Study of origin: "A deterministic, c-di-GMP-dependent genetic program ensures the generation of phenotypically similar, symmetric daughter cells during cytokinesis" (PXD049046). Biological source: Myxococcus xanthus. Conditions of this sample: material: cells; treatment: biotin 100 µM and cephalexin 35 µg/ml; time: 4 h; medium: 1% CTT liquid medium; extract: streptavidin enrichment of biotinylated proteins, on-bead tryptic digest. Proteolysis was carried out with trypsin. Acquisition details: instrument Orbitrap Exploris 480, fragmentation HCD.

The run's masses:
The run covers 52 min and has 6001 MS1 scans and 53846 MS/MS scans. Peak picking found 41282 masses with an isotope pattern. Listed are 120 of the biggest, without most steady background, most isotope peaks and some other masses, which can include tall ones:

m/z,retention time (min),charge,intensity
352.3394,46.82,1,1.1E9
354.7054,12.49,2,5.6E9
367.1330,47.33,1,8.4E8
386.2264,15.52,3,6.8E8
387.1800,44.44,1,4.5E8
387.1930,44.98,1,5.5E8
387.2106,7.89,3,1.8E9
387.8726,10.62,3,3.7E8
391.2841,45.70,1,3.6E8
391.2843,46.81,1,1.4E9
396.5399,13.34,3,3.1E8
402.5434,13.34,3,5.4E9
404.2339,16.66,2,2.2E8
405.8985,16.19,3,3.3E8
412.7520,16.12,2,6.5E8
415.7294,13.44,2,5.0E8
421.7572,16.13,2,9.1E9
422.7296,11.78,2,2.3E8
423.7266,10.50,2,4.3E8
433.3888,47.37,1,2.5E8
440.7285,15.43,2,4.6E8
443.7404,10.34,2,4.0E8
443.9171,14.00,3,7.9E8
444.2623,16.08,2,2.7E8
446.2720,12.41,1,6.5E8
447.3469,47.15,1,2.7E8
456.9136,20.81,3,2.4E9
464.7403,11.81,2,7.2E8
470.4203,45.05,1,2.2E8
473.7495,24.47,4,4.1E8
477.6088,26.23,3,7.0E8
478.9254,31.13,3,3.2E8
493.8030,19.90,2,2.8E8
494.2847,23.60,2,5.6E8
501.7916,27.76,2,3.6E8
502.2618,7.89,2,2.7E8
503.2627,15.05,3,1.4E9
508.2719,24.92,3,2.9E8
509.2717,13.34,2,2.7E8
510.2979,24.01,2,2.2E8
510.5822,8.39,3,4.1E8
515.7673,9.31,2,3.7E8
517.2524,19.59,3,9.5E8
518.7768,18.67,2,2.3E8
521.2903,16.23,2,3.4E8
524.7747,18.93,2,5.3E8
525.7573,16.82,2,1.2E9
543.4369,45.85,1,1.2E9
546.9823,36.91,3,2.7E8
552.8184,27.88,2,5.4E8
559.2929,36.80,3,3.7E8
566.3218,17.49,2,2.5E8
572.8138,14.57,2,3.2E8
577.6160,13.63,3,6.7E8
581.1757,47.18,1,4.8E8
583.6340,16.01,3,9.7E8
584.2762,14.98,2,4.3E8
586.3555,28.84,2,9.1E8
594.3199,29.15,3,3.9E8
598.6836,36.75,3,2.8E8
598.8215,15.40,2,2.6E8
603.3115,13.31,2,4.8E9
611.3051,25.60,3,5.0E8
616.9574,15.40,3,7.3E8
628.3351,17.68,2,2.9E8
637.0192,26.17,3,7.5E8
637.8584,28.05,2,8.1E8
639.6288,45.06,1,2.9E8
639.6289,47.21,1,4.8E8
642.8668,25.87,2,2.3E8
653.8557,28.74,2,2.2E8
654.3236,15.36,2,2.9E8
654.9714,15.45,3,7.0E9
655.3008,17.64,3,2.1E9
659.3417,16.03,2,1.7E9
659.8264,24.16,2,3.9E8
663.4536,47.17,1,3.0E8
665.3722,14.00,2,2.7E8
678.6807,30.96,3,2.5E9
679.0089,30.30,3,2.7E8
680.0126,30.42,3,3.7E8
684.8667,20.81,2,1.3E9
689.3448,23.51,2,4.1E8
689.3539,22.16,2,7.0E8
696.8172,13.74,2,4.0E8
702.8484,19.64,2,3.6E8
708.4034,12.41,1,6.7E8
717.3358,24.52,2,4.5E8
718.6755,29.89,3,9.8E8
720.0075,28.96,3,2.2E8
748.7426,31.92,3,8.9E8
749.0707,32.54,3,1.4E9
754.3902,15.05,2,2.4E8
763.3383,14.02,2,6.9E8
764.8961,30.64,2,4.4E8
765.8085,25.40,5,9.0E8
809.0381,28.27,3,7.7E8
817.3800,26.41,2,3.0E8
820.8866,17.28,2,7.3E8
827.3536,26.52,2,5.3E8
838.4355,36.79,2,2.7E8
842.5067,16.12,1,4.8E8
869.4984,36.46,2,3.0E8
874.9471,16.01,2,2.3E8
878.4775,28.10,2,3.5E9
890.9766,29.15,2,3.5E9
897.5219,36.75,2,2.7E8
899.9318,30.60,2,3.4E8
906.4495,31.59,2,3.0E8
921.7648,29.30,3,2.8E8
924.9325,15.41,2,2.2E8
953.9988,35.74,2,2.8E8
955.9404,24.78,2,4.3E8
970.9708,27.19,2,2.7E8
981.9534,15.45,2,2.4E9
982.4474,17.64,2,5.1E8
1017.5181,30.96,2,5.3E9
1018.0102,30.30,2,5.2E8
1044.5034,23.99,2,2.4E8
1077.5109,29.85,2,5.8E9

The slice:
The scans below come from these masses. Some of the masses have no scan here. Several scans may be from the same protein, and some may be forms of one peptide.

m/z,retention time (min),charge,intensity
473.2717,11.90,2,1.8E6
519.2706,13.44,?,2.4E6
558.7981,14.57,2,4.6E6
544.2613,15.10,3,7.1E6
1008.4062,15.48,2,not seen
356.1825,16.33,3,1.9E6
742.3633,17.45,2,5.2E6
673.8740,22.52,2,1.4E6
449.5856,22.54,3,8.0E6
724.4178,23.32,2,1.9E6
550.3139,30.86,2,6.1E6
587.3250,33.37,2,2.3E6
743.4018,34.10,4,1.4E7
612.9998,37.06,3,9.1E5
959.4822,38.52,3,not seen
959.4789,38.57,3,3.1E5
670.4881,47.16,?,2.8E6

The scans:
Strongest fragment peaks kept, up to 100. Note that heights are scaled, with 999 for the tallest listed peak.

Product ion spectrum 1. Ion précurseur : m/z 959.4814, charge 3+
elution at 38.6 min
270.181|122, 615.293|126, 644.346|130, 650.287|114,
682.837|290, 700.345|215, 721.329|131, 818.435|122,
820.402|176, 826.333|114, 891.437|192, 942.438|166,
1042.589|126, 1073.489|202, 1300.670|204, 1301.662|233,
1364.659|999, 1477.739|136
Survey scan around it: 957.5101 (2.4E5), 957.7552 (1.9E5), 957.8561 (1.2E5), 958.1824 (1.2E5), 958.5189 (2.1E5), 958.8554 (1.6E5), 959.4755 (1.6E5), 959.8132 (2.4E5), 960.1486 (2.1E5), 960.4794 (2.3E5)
Candidate sequences:
1. SLQQQEDLMVNLLPVNYAVAADM[Oxidation]AAR - good
Ions assigned:
m/z 650.29: y6
m/z 682.84: y13++
m/z 721.33: y7
m/z 820.40: y8
m/z 891.44: y9
m/z 942.44: b8
m/z 1073.49: b9
m/z 1300.67: y13-CH4SO
m/z 1301.66: y13-CH4SO isotope
m/z 1364.66: y13
m/z 1477.74: y14

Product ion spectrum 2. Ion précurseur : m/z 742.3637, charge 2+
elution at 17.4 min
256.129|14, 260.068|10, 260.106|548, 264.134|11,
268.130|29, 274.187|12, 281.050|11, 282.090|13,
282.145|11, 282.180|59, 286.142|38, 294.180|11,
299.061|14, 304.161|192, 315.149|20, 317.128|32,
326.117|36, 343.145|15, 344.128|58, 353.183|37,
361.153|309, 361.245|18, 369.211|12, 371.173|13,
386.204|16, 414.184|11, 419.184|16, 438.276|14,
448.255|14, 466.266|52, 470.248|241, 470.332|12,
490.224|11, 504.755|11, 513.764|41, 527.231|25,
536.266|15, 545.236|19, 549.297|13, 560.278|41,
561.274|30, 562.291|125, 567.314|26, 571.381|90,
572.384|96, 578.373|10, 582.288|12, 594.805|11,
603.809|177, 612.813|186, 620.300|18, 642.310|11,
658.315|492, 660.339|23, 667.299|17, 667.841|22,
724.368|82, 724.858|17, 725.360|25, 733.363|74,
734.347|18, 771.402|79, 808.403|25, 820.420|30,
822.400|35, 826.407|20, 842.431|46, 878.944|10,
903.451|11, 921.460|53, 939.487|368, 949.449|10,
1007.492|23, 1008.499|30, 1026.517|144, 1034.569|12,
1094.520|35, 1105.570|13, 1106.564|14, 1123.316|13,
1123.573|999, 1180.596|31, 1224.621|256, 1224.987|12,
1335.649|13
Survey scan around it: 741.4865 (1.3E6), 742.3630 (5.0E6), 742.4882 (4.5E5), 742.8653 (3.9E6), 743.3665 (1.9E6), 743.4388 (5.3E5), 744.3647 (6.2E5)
Candidate sequences:
1. MQTPSPALPAADER - firm
Ions assigned:
m/z 256.13: SPA internal
m/z 260.11: b2
m/z 264.13: PSP-H2O internal
m/z 268.13: TPS-H2O internal
m/z 282.15: PSP internal
m/z 282.18: PAL internal
m/z 286.14: TPS internal
m/z 304.16: y2
m/z 343.15: b3-H2O
m/z 344.13: b3-NH3
m/z 353.18: PSPA internal
m/z 361.15: b3
m/z 369.21: SPAL internal
m/z 386.20: y7++
m/z 419.18: y3
m/z 466.27: PSPAL internal
m/z 470.25: y9++
m/z 490.22: y4
m/z 504.76: y10-H2O++
m/z 513.76: y10++
m/z 527.23: b5-H2O
m/z 545.24: b5
m/z 562.29: y11++
m/z 603.81: y12-H2O++
m/z 612.81: y12++
m/z 658.32: y6
m/z 667.84: y13-H2O++
m/z 733.36: p-H2O++
m/z 771.40: y7
m/z 808.40: b8-H2O
m/z 826.41: b8
m/z 842.43: y8
m/z 939.49: y9
m/z 1008.50: y10-H2O
m/z 1026.52: y10
m/z 1105.57: y11-H2O
m/z 1123.57: y11
m/z 1224.62: y12
m/z 1335.65: y13-NH3

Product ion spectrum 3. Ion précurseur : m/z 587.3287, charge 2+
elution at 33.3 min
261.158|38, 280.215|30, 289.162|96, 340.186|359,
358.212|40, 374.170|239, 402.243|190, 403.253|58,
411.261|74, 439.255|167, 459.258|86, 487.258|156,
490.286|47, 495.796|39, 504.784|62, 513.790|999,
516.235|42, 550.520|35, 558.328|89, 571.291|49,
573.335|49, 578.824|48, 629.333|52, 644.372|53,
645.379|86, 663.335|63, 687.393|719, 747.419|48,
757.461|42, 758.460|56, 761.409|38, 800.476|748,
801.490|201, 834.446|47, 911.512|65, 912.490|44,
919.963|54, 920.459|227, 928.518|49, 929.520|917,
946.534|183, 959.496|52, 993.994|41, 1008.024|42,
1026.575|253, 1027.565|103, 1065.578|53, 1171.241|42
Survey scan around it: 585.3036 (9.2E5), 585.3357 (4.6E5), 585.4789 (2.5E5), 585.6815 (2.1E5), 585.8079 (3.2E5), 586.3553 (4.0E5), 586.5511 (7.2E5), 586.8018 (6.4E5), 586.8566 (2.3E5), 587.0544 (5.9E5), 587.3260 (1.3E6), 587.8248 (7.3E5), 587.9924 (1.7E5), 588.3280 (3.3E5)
Candidate sequences:
1. FPELVWLNR - good
Ions assigned:
m/z 289.16: y2
m/z 340.19: PEL internal
m/z 374.17: b3
m/z 402.24: y3
m/z 439.26: PELV internal
m/z 459.26: a4
m/z 487.26: b4
m/z 504.78: y8-H2O++
m/z 513.79: y8++
m/z 687.39: y5
m/z 800.48: y6
m/z 911.51: y7-H2O
m/z 912.49: y7-NH3
m/z 929.52: y7
m/z 1026.58: y8

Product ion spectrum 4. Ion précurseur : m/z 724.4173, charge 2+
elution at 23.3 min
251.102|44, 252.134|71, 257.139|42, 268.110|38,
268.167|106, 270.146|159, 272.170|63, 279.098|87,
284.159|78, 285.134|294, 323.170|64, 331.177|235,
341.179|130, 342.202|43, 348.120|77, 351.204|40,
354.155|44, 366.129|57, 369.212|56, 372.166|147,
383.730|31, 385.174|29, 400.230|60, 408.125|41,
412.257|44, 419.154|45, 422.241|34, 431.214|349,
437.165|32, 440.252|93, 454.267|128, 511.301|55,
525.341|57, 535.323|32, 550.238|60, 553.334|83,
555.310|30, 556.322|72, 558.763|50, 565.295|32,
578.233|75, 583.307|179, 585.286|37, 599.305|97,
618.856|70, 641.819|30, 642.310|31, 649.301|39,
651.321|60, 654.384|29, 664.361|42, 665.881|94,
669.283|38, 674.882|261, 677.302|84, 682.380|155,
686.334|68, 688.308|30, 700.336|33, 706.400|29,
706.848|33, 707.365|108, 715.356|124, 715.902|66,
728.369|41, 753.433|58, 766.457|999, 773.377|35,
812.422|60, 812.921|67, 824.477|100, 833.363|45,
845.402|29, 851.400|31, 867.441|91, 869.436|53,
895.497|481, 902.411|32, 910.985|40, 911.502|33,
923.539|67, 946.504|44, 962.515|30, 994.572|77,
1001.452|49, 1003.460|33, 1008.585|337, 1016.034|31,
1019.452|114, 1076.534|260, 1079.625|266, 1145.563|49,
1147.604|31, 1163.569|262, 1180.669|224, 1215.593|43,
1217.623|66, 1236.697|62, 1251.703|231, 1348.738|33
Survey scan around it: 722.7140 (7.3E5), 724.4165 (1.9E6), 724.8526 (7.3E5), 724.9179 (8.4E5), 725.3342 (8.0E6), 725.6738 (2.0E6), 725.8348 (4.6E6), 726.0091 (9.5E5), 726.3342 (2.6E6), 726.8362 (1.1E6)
Candidate sequences:
1. VPATALEPLGVQPR - firm
Ions assigned:
m/z 252.13: PAT-H2O internal
m/z 268.17: b3
m/z 270.15: PAT internal
m/z 272.17: y2
m/z 341.18: PATA internal
m/z 351.20: b4-H2O
m/z 369.21: b4
m/z 383.73: y7++
m/z 400.23: y3
m/z 412.26: a5
m/z 422.24: b5-H2O
m/z 440.25: b5
m/z 454.27: PATAL internal
m/z 525.34: a6
m/z 535.32: b6-H2O
m/z 553.33: b6
m/z 556.32: y5
m/z 583.31: PATALE internal
m/z 654.38: a7
m/z 664.36: b7-H2O
m/z 665.88: y13-H2O++
m/z 674.88: y13++
m/z 682.38: b7
m/z 715.90: p-NH3++
m/z 766.46: y7
m/z 895.50: y8
m/z 1008.59: y9
m/z 1079.63: y10
m/z 1180.67: y11
m/z 1251.70: y12
m/z 1348.74: y13

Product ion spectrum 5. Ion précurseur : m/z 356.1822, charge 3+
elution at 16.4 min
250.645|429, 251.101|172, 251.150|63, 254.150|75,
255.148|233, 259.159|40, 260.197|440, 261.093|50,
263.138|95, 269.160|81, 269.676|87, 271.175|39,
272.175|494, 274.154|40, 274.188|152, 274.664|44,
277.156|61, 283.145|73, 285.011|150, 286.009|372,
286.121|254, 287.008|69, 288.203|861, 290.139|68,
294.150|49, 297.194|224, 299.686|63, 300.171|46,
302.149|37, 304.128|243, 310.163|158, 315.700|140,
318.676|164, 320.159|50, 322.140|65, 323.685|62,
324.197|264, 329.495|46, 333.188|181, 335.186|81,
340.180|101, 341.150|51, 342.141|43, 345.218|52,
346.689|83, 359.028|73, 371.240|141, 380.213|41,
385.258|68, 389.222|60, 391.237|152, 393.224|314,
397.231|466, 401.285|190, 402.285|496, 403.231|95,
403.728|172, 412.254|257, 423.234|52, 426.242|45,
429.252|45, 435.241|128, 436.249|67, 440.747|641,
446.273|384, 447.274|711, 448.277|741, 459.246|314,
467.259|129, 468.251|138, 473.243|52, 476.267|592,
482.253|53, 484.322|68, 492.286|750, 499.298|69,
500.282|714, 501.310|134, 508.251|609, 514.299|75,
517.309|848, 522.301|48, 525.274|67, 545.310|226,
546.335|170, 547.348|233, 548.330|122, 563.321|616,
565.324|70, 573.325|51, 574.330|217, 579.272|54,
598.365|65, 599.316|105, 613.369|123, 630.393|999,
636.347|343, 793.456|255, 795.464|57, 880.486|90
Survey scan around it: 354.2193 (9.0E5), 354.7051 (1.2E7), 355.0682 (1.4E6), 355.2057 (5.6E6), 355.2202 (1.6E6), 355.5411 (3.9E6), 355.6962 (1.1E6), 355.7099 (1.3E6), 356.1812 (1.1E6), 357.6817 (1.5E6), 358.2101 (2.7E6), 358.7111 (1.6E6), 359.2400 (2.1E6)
Candidate sequences:
1. MEGIKDFAR - good
Ions assigned:
m/z 261.09: b2
m/z 310.16: y5-NH3++
m/z 318.68: y5++
m/z 393.22: y3
m/z 403.73: y7++
m/z 459.25: y8-H2O++
m/z 468.25: y8++
m/z 508.25: y4
m/z 636.35: y5
Likely co-fragmented peptide: LASYLDKVR/3 at m/z 355.54, with y2 274.19, y3 402.29, y4 517.31, y5 630.39, y6 793.46, y7 880.49

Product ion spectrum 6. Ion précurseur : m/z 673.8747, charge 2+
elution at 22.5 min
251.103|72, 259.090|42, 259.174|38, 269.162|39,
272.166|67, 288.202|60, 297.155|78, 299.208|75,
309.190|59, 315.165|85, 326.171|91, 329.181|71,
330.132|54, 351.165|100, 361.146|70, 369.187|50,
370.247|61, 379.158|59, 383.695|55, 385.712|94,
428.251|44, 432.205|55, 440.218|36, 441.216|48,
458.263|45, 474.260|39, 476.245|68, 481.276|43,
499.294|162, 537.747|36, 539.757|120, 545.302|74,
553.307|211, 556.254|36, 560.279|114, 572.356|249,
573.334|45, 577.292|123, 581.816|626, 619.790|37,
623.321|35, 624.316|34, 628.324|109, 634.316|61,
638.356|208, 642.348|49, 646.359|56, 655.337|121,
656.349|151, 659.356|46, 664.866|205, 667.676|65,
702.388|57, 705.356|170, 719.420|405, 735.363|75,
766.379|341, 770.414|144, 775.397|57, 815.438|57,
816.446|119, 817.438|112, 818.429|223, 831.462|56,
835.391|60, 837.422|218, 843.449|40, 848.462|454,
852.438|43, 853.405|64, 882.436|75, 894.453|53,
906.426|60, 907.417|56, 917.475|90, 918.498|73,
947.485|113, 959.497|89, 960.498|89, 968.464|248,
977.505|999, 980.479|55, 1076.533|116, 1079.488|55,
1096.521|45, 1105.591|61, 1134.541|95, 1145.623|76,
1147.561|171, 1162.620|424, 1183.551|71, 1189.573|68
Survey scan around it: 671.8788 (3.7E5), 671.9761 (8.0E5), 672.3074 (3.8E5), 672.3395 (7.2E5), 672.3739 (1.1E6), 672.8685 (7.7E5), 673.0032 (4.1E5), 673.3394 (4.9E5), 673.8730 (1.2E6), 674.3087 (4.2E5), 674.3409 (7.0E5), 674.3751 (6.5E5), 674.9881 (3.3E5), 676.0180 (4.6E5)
Candidate sequences:
1. ALGKEEFGNIIR - firm
Ions assigned:
m/z 259.09: EE internal
m/z 288.20: y2
m/z 297.16: GKE-H2O internal
m/z 299.21: LGK internal
m/z 315.17: GKE internal
m/z 370.25: b4
m/z 428.25: LGKE internal
m/z 481.28: b5-H2O
m/z 499.29: b5
m/z 553.31: y9++
m/z 572.36: y5
m/z 581.82: y10++
m/z 628.32: b6
m/z 638.36: y11++
m/z 664.87: p-H2O++
m/z 702.39: y6-NH3
m/z 719.42: y6
m/z 775.40: b7
m/z 848.46: y7
m/z 959.50: y8-H2O
m/z 960.50: y8-H2O isotope
m/z 977.51: y8
m/z 1105.59: y9
m/z 1162.62: y10
Likely co-fragmented peptide: YSQMAPLDMYK/2 at m/z 673.81, with b2 251.10, y3 441.22, y6 766.38, y7 837.42, y8 968.46, y9 1096.52, y10 1183.55

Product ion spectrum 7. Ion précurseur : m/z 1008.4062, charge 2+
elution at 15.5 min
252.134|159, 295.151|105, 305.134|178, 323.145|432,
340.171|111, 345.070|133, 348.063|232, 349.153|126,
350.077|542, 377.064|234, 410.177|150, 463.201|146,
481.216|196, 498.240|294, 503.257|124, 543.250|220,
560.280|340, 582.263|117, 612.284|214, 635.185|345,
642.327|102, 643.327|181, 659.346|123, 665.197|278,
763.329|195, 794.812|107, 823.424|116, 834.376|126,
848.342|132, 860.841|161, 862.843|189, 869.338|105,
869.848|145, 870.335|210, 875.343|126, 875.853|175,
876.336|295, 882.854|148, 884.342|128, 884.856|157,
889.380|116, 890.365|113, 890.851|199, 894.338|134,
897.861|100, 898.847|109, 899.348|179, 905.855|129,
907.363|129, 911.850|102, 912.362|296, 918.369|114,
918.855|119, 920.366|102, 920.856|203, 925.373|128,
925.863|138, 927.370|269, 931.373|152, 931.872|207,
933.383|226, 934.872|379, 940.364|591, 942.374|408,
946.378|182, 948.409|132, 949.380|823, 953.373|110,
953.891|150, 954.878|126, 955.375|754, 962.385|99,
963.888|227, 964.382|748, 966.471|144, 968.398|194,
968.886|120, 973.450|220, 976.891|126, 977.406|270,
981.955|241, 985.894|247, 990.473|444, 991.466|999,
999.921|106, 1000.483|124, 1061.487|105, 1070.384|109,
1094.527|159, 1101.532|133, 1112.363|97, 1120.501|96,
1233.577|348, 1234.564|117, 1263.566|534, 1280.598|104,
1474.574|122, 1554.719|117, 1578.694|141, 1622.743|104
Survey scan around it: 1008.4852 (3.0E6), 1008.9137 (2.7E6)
Candidate sequences: not identified

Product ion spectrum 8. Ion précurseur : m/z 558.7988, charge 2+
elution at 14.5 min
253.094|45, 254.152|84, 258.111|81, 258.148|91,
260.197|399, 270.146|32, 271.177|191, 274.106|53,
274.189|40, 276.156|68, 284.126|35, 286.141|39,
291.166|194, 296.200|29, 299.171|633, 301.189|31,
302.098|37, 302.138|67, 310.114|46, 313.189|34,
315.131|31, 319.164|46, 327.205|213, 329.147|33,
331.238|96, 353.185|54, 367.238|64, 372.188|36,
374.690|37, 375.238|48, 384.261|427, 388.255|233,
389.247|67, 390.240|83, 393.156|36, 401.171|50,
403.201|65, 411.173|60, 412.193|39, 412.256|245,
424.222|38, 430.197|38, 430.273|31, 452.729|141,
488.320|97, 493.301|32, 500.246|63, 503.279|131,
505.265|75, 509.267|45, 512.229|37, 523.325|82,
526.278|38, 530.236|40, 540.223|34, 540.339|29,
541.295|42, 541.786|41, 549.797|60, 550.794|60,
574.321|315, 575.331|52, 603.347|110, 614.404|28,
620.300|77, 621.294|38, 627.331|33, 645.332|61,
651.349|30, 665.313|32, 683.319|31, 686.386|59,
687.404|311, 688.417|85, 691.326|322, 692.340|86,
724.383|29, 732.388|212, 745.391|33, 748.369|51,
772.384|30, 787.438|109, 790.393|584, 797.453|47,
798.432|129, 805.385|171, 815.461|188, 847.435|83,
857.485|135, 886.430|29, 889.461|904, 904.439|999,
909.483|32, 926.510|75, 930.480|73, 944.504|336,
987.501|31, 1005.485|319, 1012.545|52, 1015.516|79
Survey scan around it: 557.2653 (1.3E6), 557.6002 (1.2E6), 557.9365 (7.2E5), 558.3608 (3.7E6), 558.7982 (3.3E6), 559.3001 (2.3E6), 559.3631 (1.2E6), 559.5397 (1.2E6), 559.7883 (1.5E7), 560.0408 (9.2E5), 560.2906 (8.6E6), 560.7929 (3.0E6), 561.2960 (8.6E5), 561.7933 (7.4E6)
Candidate sequences:
1. NIVVADDVSGK - good
Ions assigned:
m/z 286.14: VAD internal
m/z 291.17: y3
m/z 302.10: ADD internal
m/z 302.14: y6-NH3++
m/z 327.21: b3
m/z 390.24: y4
m/z 401.17: VADD internal
m/z 505.27: y5
m/z 549.80: p-H2O++
m/z 620.30: y6
m/z 691.33: y7
m/z 772.38: y8-H2O
m/z 790.39: y8
m/z 889.46: y9
Likely co-fragmented peptide: LTGDEDLTVR/2 at m/z 559.79, with y2 274.19, y3 375.24, y4 488.32, y5 603.35, y6 732.39, y8 904.44, y9 1005.49

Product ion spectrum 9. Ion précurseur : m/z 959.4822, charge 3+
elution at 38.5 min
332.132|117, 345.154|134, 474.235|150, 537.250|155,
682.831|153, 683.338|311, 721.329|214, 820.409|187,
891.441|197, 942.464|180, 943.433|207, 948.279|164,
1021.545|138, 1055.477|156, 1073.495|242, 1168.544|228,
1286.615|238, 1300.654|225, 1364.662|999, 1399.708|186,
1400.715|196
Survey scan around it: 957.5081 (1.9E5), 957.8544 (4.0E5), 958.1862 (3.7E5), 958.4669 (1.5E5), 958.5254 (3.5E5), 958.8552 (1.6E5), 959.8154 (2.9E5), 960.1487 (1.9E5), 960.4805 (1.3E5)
The same precursor as scan 1 and at about the same time. Recurring here: scan 1's b9, y7, y8, y9, y13 and y13++.
Candidate sequences:
1. SLQQQEDLMVNLLPVNYAVAADM[Oxidation]AAR - good
Ions assigned:
m/z 474.24: PVNY internal
m/z 682.83: y13++
m/z 721.33: y7
m/z 820.41: y8
m/z 891.44: y9
m/z 942.46: b8
m/z 1055.48: b9-H2O
m/z 1073.50: b9
m/z 1168.54: y11
m/z 1286.62: b11
m/z 1364.66: y13
m/z 1399.71: b12
m/z 1400.72: b12 isotope

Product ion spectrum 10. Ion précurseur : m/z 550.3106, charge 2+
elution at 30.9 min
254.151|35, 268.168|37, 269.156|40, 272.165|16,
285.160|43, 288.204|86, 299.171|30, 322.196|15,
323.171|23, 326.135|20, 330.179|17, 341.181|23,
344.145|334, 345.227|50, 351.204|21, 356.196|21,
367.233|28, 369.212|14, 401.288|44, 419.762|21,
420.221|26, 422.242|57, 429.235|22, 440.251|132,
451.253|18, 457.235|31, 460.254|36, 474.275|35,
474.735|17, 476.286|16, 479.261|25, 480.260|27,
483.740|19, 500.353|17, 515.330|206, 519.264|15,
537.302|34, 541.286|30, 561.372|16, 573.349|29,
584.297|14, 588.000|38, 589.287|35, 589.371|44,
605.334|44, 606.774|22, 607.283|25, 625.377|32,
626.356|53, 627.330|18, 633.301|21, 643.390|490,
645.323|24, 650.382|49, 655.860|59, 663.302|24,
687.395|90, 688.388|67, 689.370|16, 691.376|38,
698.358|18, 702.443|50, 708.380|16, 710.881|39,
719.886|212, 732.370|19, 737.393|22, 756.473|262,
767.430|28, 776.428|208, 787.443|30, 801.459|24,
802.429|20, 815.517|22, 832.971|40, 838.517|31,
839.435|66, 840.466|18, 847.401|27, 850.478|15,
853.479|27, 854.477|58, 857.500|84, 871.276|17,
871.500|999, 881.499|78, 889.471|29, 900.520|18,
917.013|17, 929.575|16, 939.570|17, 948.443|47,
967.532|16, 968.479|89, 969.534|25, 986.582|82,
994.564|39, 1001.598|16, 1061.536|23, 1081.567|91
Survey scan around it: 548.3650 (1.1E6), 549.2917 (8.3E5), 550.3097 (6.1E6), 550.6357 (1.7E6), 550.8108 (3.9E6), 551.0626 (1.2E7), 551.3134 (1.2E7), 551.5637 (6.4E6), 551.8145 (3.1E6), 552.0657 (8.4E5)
Candidate sequences:
1. DIDIQNLLR - firm
Ions assigned:
m/z 288.20: y2
m/z 322.20: y5++
m/z 326.14: b3-H2O
m/z 344.15: b3
m/z 356.20: IQN internal
m/z 401.29: y3
m/z 515.33: y4
m/z 626.36: y5-NH3
m/z 643.39: y5
m/z 756.47: y6
m/z 854.48: y7-NH3
m/z 871.50: y7

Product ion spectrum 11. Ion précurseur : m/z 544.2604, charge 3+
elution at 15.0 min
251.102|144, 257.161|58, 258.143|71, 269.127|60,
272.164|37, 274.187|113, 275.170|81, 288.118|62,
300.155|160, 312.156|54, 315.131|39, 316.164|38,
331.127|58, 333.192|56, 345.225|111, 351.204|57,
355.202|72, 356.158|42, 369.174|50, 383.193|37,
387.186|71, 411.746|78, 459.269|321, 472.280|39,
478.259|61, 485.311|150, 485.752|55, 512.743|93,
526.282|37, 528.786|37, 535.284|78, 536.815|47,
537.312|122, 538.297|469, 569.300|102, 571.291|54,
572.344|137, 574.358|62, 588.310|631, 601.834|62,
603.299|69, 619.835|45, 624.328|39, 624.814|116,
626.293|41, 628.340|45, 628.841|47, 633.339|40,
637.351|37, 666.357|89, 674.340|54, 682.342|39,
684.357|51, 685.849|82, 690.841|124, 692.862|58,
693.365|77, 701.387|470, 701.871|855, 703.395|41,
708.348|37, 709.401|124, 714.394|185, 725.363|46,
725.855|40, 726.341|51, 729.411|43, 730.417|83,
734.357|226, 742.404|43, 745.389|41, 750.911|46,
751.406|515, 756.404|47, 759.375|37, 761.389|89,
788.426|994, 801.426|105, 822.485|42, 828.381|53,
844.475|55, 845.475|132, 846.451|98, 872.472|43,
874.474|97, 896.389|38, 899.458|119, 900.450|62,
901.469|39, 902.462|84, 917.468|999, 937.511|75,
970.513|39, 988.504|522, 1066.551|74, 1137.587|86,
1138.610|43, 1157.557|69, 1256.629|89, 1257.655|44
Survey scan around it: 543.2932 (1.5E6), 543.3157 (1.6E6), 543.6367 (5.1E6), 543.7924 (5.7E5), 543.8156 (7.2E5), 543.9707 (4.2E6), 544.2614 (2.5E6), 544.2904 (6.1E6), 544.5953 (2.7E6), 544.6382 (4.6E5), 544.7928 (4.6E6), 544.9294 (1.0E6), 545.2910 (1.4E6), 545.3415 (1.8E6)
Candidate sequences:
1. YSDQAEDIHSPLQK - firm
Ions assigned:
m/z 251.10: b2
m/z 257.16: y2-H2O
m/z 258.14: y2-NH3
m/z 275.17: y2
m/z 355.20: y6++
m/z 411.75: y7++
m/z 485.31: y4
m/z 569.30: y10++
m/z 572.34: y5
m/z 624.33: y11-H2O++
m/z 624.81: y11-NH3++
m/z 690.84: y12++
m/z 709.40: y6
m/z 725.36: y13-H2O++
m/z 725.86: y13-NH3++
m/z 734.36: y13++
m/z 822.49: y7
m/z 937.51: y8
m/z 1066.55: y9
m/z 1137.59: y10
Likely co-fragmented peptide: VAESLENAVR/2 at m/z 544.29, with y2 274.19, b3 300.16, y3 345.23, b4 387.19, y4 459.27, y5 588.31, y7 788.43, y8 917.47, y9 988.50

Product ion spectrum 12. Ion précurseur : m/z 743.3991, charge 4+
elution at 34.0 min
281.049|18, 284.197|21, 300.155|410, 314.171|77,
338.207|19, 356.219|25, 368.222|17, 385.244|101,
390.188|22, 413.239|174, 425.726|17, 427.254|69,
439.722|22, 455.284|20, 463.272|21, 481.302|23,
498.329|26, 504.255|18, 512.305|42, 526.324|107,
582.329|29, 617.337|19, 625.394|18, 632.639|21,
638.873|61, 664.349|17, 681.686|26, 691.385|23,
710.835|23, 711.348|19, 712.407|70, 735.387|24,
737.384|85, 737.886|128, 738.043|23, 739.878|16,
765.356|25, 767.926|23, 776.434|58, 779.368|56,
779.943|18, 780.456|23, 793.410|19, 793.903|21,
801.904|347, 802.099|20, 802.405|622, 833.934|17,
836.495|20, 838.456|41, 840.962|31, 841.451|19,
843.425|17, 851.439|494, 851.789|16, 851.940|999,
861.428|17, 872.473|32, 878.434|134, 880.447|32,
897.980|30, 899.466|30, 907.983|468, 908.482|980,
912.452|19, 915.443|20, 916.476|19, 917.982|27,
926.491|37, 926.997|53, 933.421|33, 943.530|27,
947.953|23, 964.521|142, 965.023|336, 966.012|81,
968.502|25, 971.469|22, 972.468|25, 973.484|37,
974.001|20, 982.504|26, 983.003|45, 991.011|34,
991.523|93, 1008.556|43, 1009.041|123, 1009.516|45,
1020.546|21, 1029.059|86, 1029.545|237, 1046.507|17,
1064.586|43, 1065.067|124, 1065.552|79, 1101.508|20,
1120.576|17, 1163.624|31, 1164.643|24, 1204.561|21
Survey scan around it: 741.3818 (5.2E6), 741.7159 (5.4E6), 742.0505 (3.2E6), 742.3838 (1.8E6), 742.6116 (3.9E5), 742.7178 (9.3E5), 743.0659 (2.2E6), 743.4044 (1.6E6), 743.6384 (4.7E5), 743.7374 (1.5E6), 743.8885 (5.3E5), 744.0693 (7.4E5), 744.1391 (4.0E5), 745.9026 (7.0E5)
Candidate sequences: unassigned

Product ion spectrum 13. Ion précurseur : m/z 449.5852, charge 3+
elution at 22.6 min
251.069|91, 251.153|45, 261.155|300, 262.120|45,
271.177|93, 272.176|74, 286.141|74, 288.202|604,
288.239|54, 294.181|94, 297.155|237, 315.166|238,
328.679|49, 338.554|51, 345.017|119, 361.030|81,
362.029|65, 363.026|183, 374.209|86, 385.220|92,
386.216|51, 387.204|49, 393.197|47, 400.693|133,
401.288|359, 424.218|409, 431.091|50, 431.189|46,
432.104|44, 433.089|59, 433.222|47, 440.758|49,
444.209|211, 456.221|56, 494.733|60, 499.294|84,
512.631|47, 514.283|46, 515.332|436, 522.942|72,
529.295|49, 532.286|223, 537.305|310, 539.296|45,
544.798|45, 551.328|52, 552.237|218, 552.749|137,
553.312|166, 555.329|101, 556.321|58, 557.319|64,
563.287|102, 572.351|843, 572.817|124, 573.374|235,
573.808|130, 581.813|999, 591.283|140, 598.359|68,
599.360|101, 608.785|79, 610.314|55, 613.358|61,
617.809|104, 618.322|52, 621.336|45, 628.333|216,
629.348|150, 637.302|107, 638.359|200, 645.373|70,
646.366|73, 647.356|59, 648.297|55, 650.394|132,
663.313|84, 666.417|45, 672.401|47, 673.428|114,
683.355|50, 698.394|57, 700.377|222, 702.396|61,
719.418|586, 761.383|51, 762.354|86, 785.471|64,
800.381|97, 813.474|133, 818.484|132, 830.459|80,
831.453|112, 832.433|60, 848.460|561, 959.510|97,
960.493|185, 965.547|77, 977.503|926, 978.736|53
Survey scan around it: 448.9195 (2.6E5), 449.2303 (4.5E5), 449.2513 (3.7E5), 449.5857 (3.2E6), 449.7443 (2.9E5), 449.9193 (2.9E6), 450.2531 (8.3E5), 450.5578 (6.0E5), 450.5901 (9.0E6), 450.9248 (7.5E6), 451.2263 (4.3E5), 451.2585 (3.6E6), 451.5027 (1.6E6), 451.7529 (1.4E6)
The same neutral mass as scan 6, in a different charge state and at about the same time. Shared peaks include that scan's y2, y5, y6, y7, y8, y9++, y10++ and y11++.
Candidate sequences:
1. ALGKEEFGNIIR - firm
Ions assigned:
m/z 271.18: y2-NH3
m/z 288.20: y2
m/z 297.16: GKE-H2O internal
m/z 315.17: GKE internal
m/z 401.29: y3
m/z 444.21: GKEE internal
m/z 499.29: b5
m/z 515.33: y4
m/z 544.80: y9-NH3++
m/z 553.31: y9++
m/z 555.33: y5-NH3
m/z 572.35: y5
m/z 572.82: y10-H2O++
m/z 581.81: y10++
m/z 610.31: b6-H2O
m/z 628.33: b6
m/z 629.35: y11-H2O++
m/z 638.36: y11++
m/z 702.40: y6-NH3
m/z 719.42: y6
m/z 830.46: y7-H2O
m/z 832.43: b8
m/z 848.46: y7
m/z 959.51: y8-H2O
m/z 960.49: y8-NH3
m/z 977.50: y8

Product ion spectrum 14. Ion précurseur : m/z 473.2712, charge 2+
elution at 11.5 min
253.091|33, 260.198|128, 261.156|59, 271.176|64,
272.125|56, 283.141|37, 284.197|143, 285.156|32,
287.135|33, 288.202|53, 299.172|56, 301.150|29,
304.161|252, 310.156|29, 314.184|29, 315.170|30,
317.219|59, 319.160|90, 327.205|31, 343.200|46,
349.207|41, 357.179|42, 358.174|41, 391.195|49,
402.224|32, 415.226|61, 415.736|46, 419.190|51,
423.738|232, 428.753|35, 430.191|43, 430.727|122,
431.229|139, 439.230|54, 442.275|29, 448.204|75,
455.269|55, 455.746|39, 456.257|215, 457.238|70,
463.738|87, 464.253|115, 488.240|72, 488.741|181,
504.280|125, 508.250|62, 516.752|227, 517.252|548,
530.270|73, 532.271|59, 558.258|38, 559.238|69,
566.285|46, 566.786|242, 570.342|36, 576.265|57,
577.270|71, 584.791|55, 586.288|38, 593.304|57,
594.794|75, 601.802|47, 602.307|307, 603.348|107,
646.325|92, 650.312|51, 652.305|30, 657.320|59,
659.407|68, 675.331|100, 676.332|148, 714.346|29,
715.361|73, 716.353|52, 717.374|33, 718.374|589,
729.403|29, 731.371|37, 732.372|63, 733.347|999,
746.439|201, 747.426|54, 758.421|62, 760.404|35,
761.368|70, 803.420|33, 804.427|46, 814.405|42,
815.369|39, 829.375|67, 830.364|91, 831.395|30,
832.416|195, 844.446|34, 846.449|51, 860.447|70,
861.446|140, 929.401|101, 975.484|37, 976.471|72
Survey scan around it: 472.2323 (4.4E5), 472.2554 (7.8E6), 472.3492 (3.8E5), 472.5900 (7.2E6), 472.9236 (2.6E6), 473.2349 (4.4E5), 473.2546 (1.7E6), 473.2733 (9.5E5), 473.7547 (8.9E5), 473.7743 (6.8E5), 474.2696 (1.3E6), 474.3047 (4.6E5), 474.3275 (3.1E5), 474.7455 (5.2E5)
Candidate sequences:
1. VKDVLSER - firm
Ions assigned:
m/z 287.14: y2-NH3
m/z 304.16: y2
m/z 343.20: b3
m/z 391.20: y3
m/z 415.23: y7-NH3++
m/z 423.74: y7++
m/z 504.28: y4
m/z 603.35: y5
m/z 718.37: y6

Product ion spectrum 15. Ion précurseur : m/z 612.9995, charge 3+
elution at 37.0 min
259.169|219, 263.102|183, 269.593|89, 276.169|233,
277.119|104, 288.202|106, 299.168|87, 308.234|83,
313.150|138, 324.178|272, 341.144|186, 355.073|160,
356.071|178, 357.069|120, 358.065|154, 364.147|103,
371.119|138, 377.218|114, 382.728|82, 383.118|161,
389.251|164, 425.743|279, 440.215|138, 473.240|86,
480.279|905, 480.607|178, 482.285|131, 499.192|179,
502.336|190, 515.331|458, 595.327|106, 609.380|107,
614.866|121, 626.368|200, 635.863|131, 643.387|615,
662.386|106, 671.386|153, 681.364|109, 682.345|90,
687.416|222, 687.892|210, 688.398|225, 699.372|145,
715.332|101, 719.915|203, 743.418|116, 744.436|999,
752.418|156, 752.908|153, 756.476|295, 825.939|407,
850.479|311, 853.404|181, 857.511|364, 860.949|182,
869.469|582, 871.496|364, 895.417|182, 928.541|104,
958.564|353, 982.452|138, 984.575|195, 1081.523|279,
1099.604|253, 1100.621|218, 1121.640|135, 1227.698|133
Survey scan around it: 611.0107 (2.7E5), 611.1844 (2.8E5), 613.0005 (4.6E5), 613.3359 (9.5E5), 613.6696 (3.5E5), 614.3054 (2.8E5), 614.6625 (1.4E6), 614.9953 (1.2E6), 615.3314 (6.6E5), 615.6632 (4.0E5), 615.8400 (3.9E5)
Relative to scan 10, this peptide measures about 737.37 Da heavier. The peaks in common include scan 10's y2, y4, y5, y6 and y7. Shifted by that mass: that scan's b3 to 1081.52 (b9 here).
Candidate sequences:
1. VSFEFKDIDIQNLLR - firm
Ions assigned:
m/z 288.20: y2
m/z 364.15: SFE internal
m/z 515.33: y4
m/z 626.37: y5-NH3
m/z 643.39: y5
m/z 687.89: y11++
m/z 688.40: y11++ isotope
m/z 743.42: y12-H2O++
m/z 752.42: y12++
m/z 756.48: y6
m/z 825.94: y13++
m/z 853.40: b7
m/z 860.95: y14-NH3++
m/z 869.47: y14++
m/z 871.50: y7
m/z 984.58: y8
m/z 1081.52: b9
m/z 1099.60: y9
m/z 1227.70: y10

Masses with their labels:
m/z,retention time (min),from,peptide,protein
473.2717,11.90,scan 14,VKDVLSER,pilQ
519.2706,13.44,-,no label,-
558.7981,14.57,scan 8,NIVVADDVSGK,pilQ
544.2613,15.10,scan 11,YSDQAEDIHSPLQK,Stearoyl-CoA 9-desaturase (A0AAE6G568)
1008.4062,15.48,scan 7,no label,-
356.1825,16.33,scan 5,MEGIKDFAR,Stearoyl-CoA 9-desaturase (A0AAE6G568)
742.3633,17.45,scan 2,MQTPSPALPAADER,Stearoyl-CoA 9-desaturase (A0AAE6G568)
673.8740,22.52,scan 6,ALGKEEFGNIIR,pilQ
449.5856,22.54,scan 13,ALGKEEFGNIIR,pilQ
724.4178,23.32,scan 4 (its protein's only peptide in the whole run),VPATALEPLGVQPR,arsenite-transporting ATPase (A0A7Y4MV00) (rests on one peptide)
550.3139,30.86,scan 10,DIDIQNLLR,pilQ
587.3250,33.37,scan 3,FPELVWLNR,Stearoyl-CoA 9-desaturase (A0AAE6G568)
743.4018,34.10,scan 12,no label,-
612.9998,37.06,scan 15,VSFEFKDIDIQNLLR,pilQ
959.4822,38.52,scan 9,SLQQQEDLMVNLLPVNYAVAADM[Oxidation]AAR,pilQ
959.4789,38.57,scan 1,SLQQQEDLMVNLLPVNYAVAADM[Oxidation]AAR,pilQ
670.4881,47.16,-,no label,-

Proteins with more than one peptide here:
- Scans 1, 6, 8, 9, 10, 13, 14 and 15: 6 peptides of Type IV pilus secretin PilQ (pilQ, Q1D0B4). These scans cover residues 482-496, 505-515, 537-548 and 568-601 of its 901 residues.
- Scans 2, 3, 5 and 11: 4 peptides of Stearoyl-CoA 9-desaturase (BHS09_31700, A0AAE6G568). These scans cover residues 1-14, 105-118 and 138-155 of its 354 residues.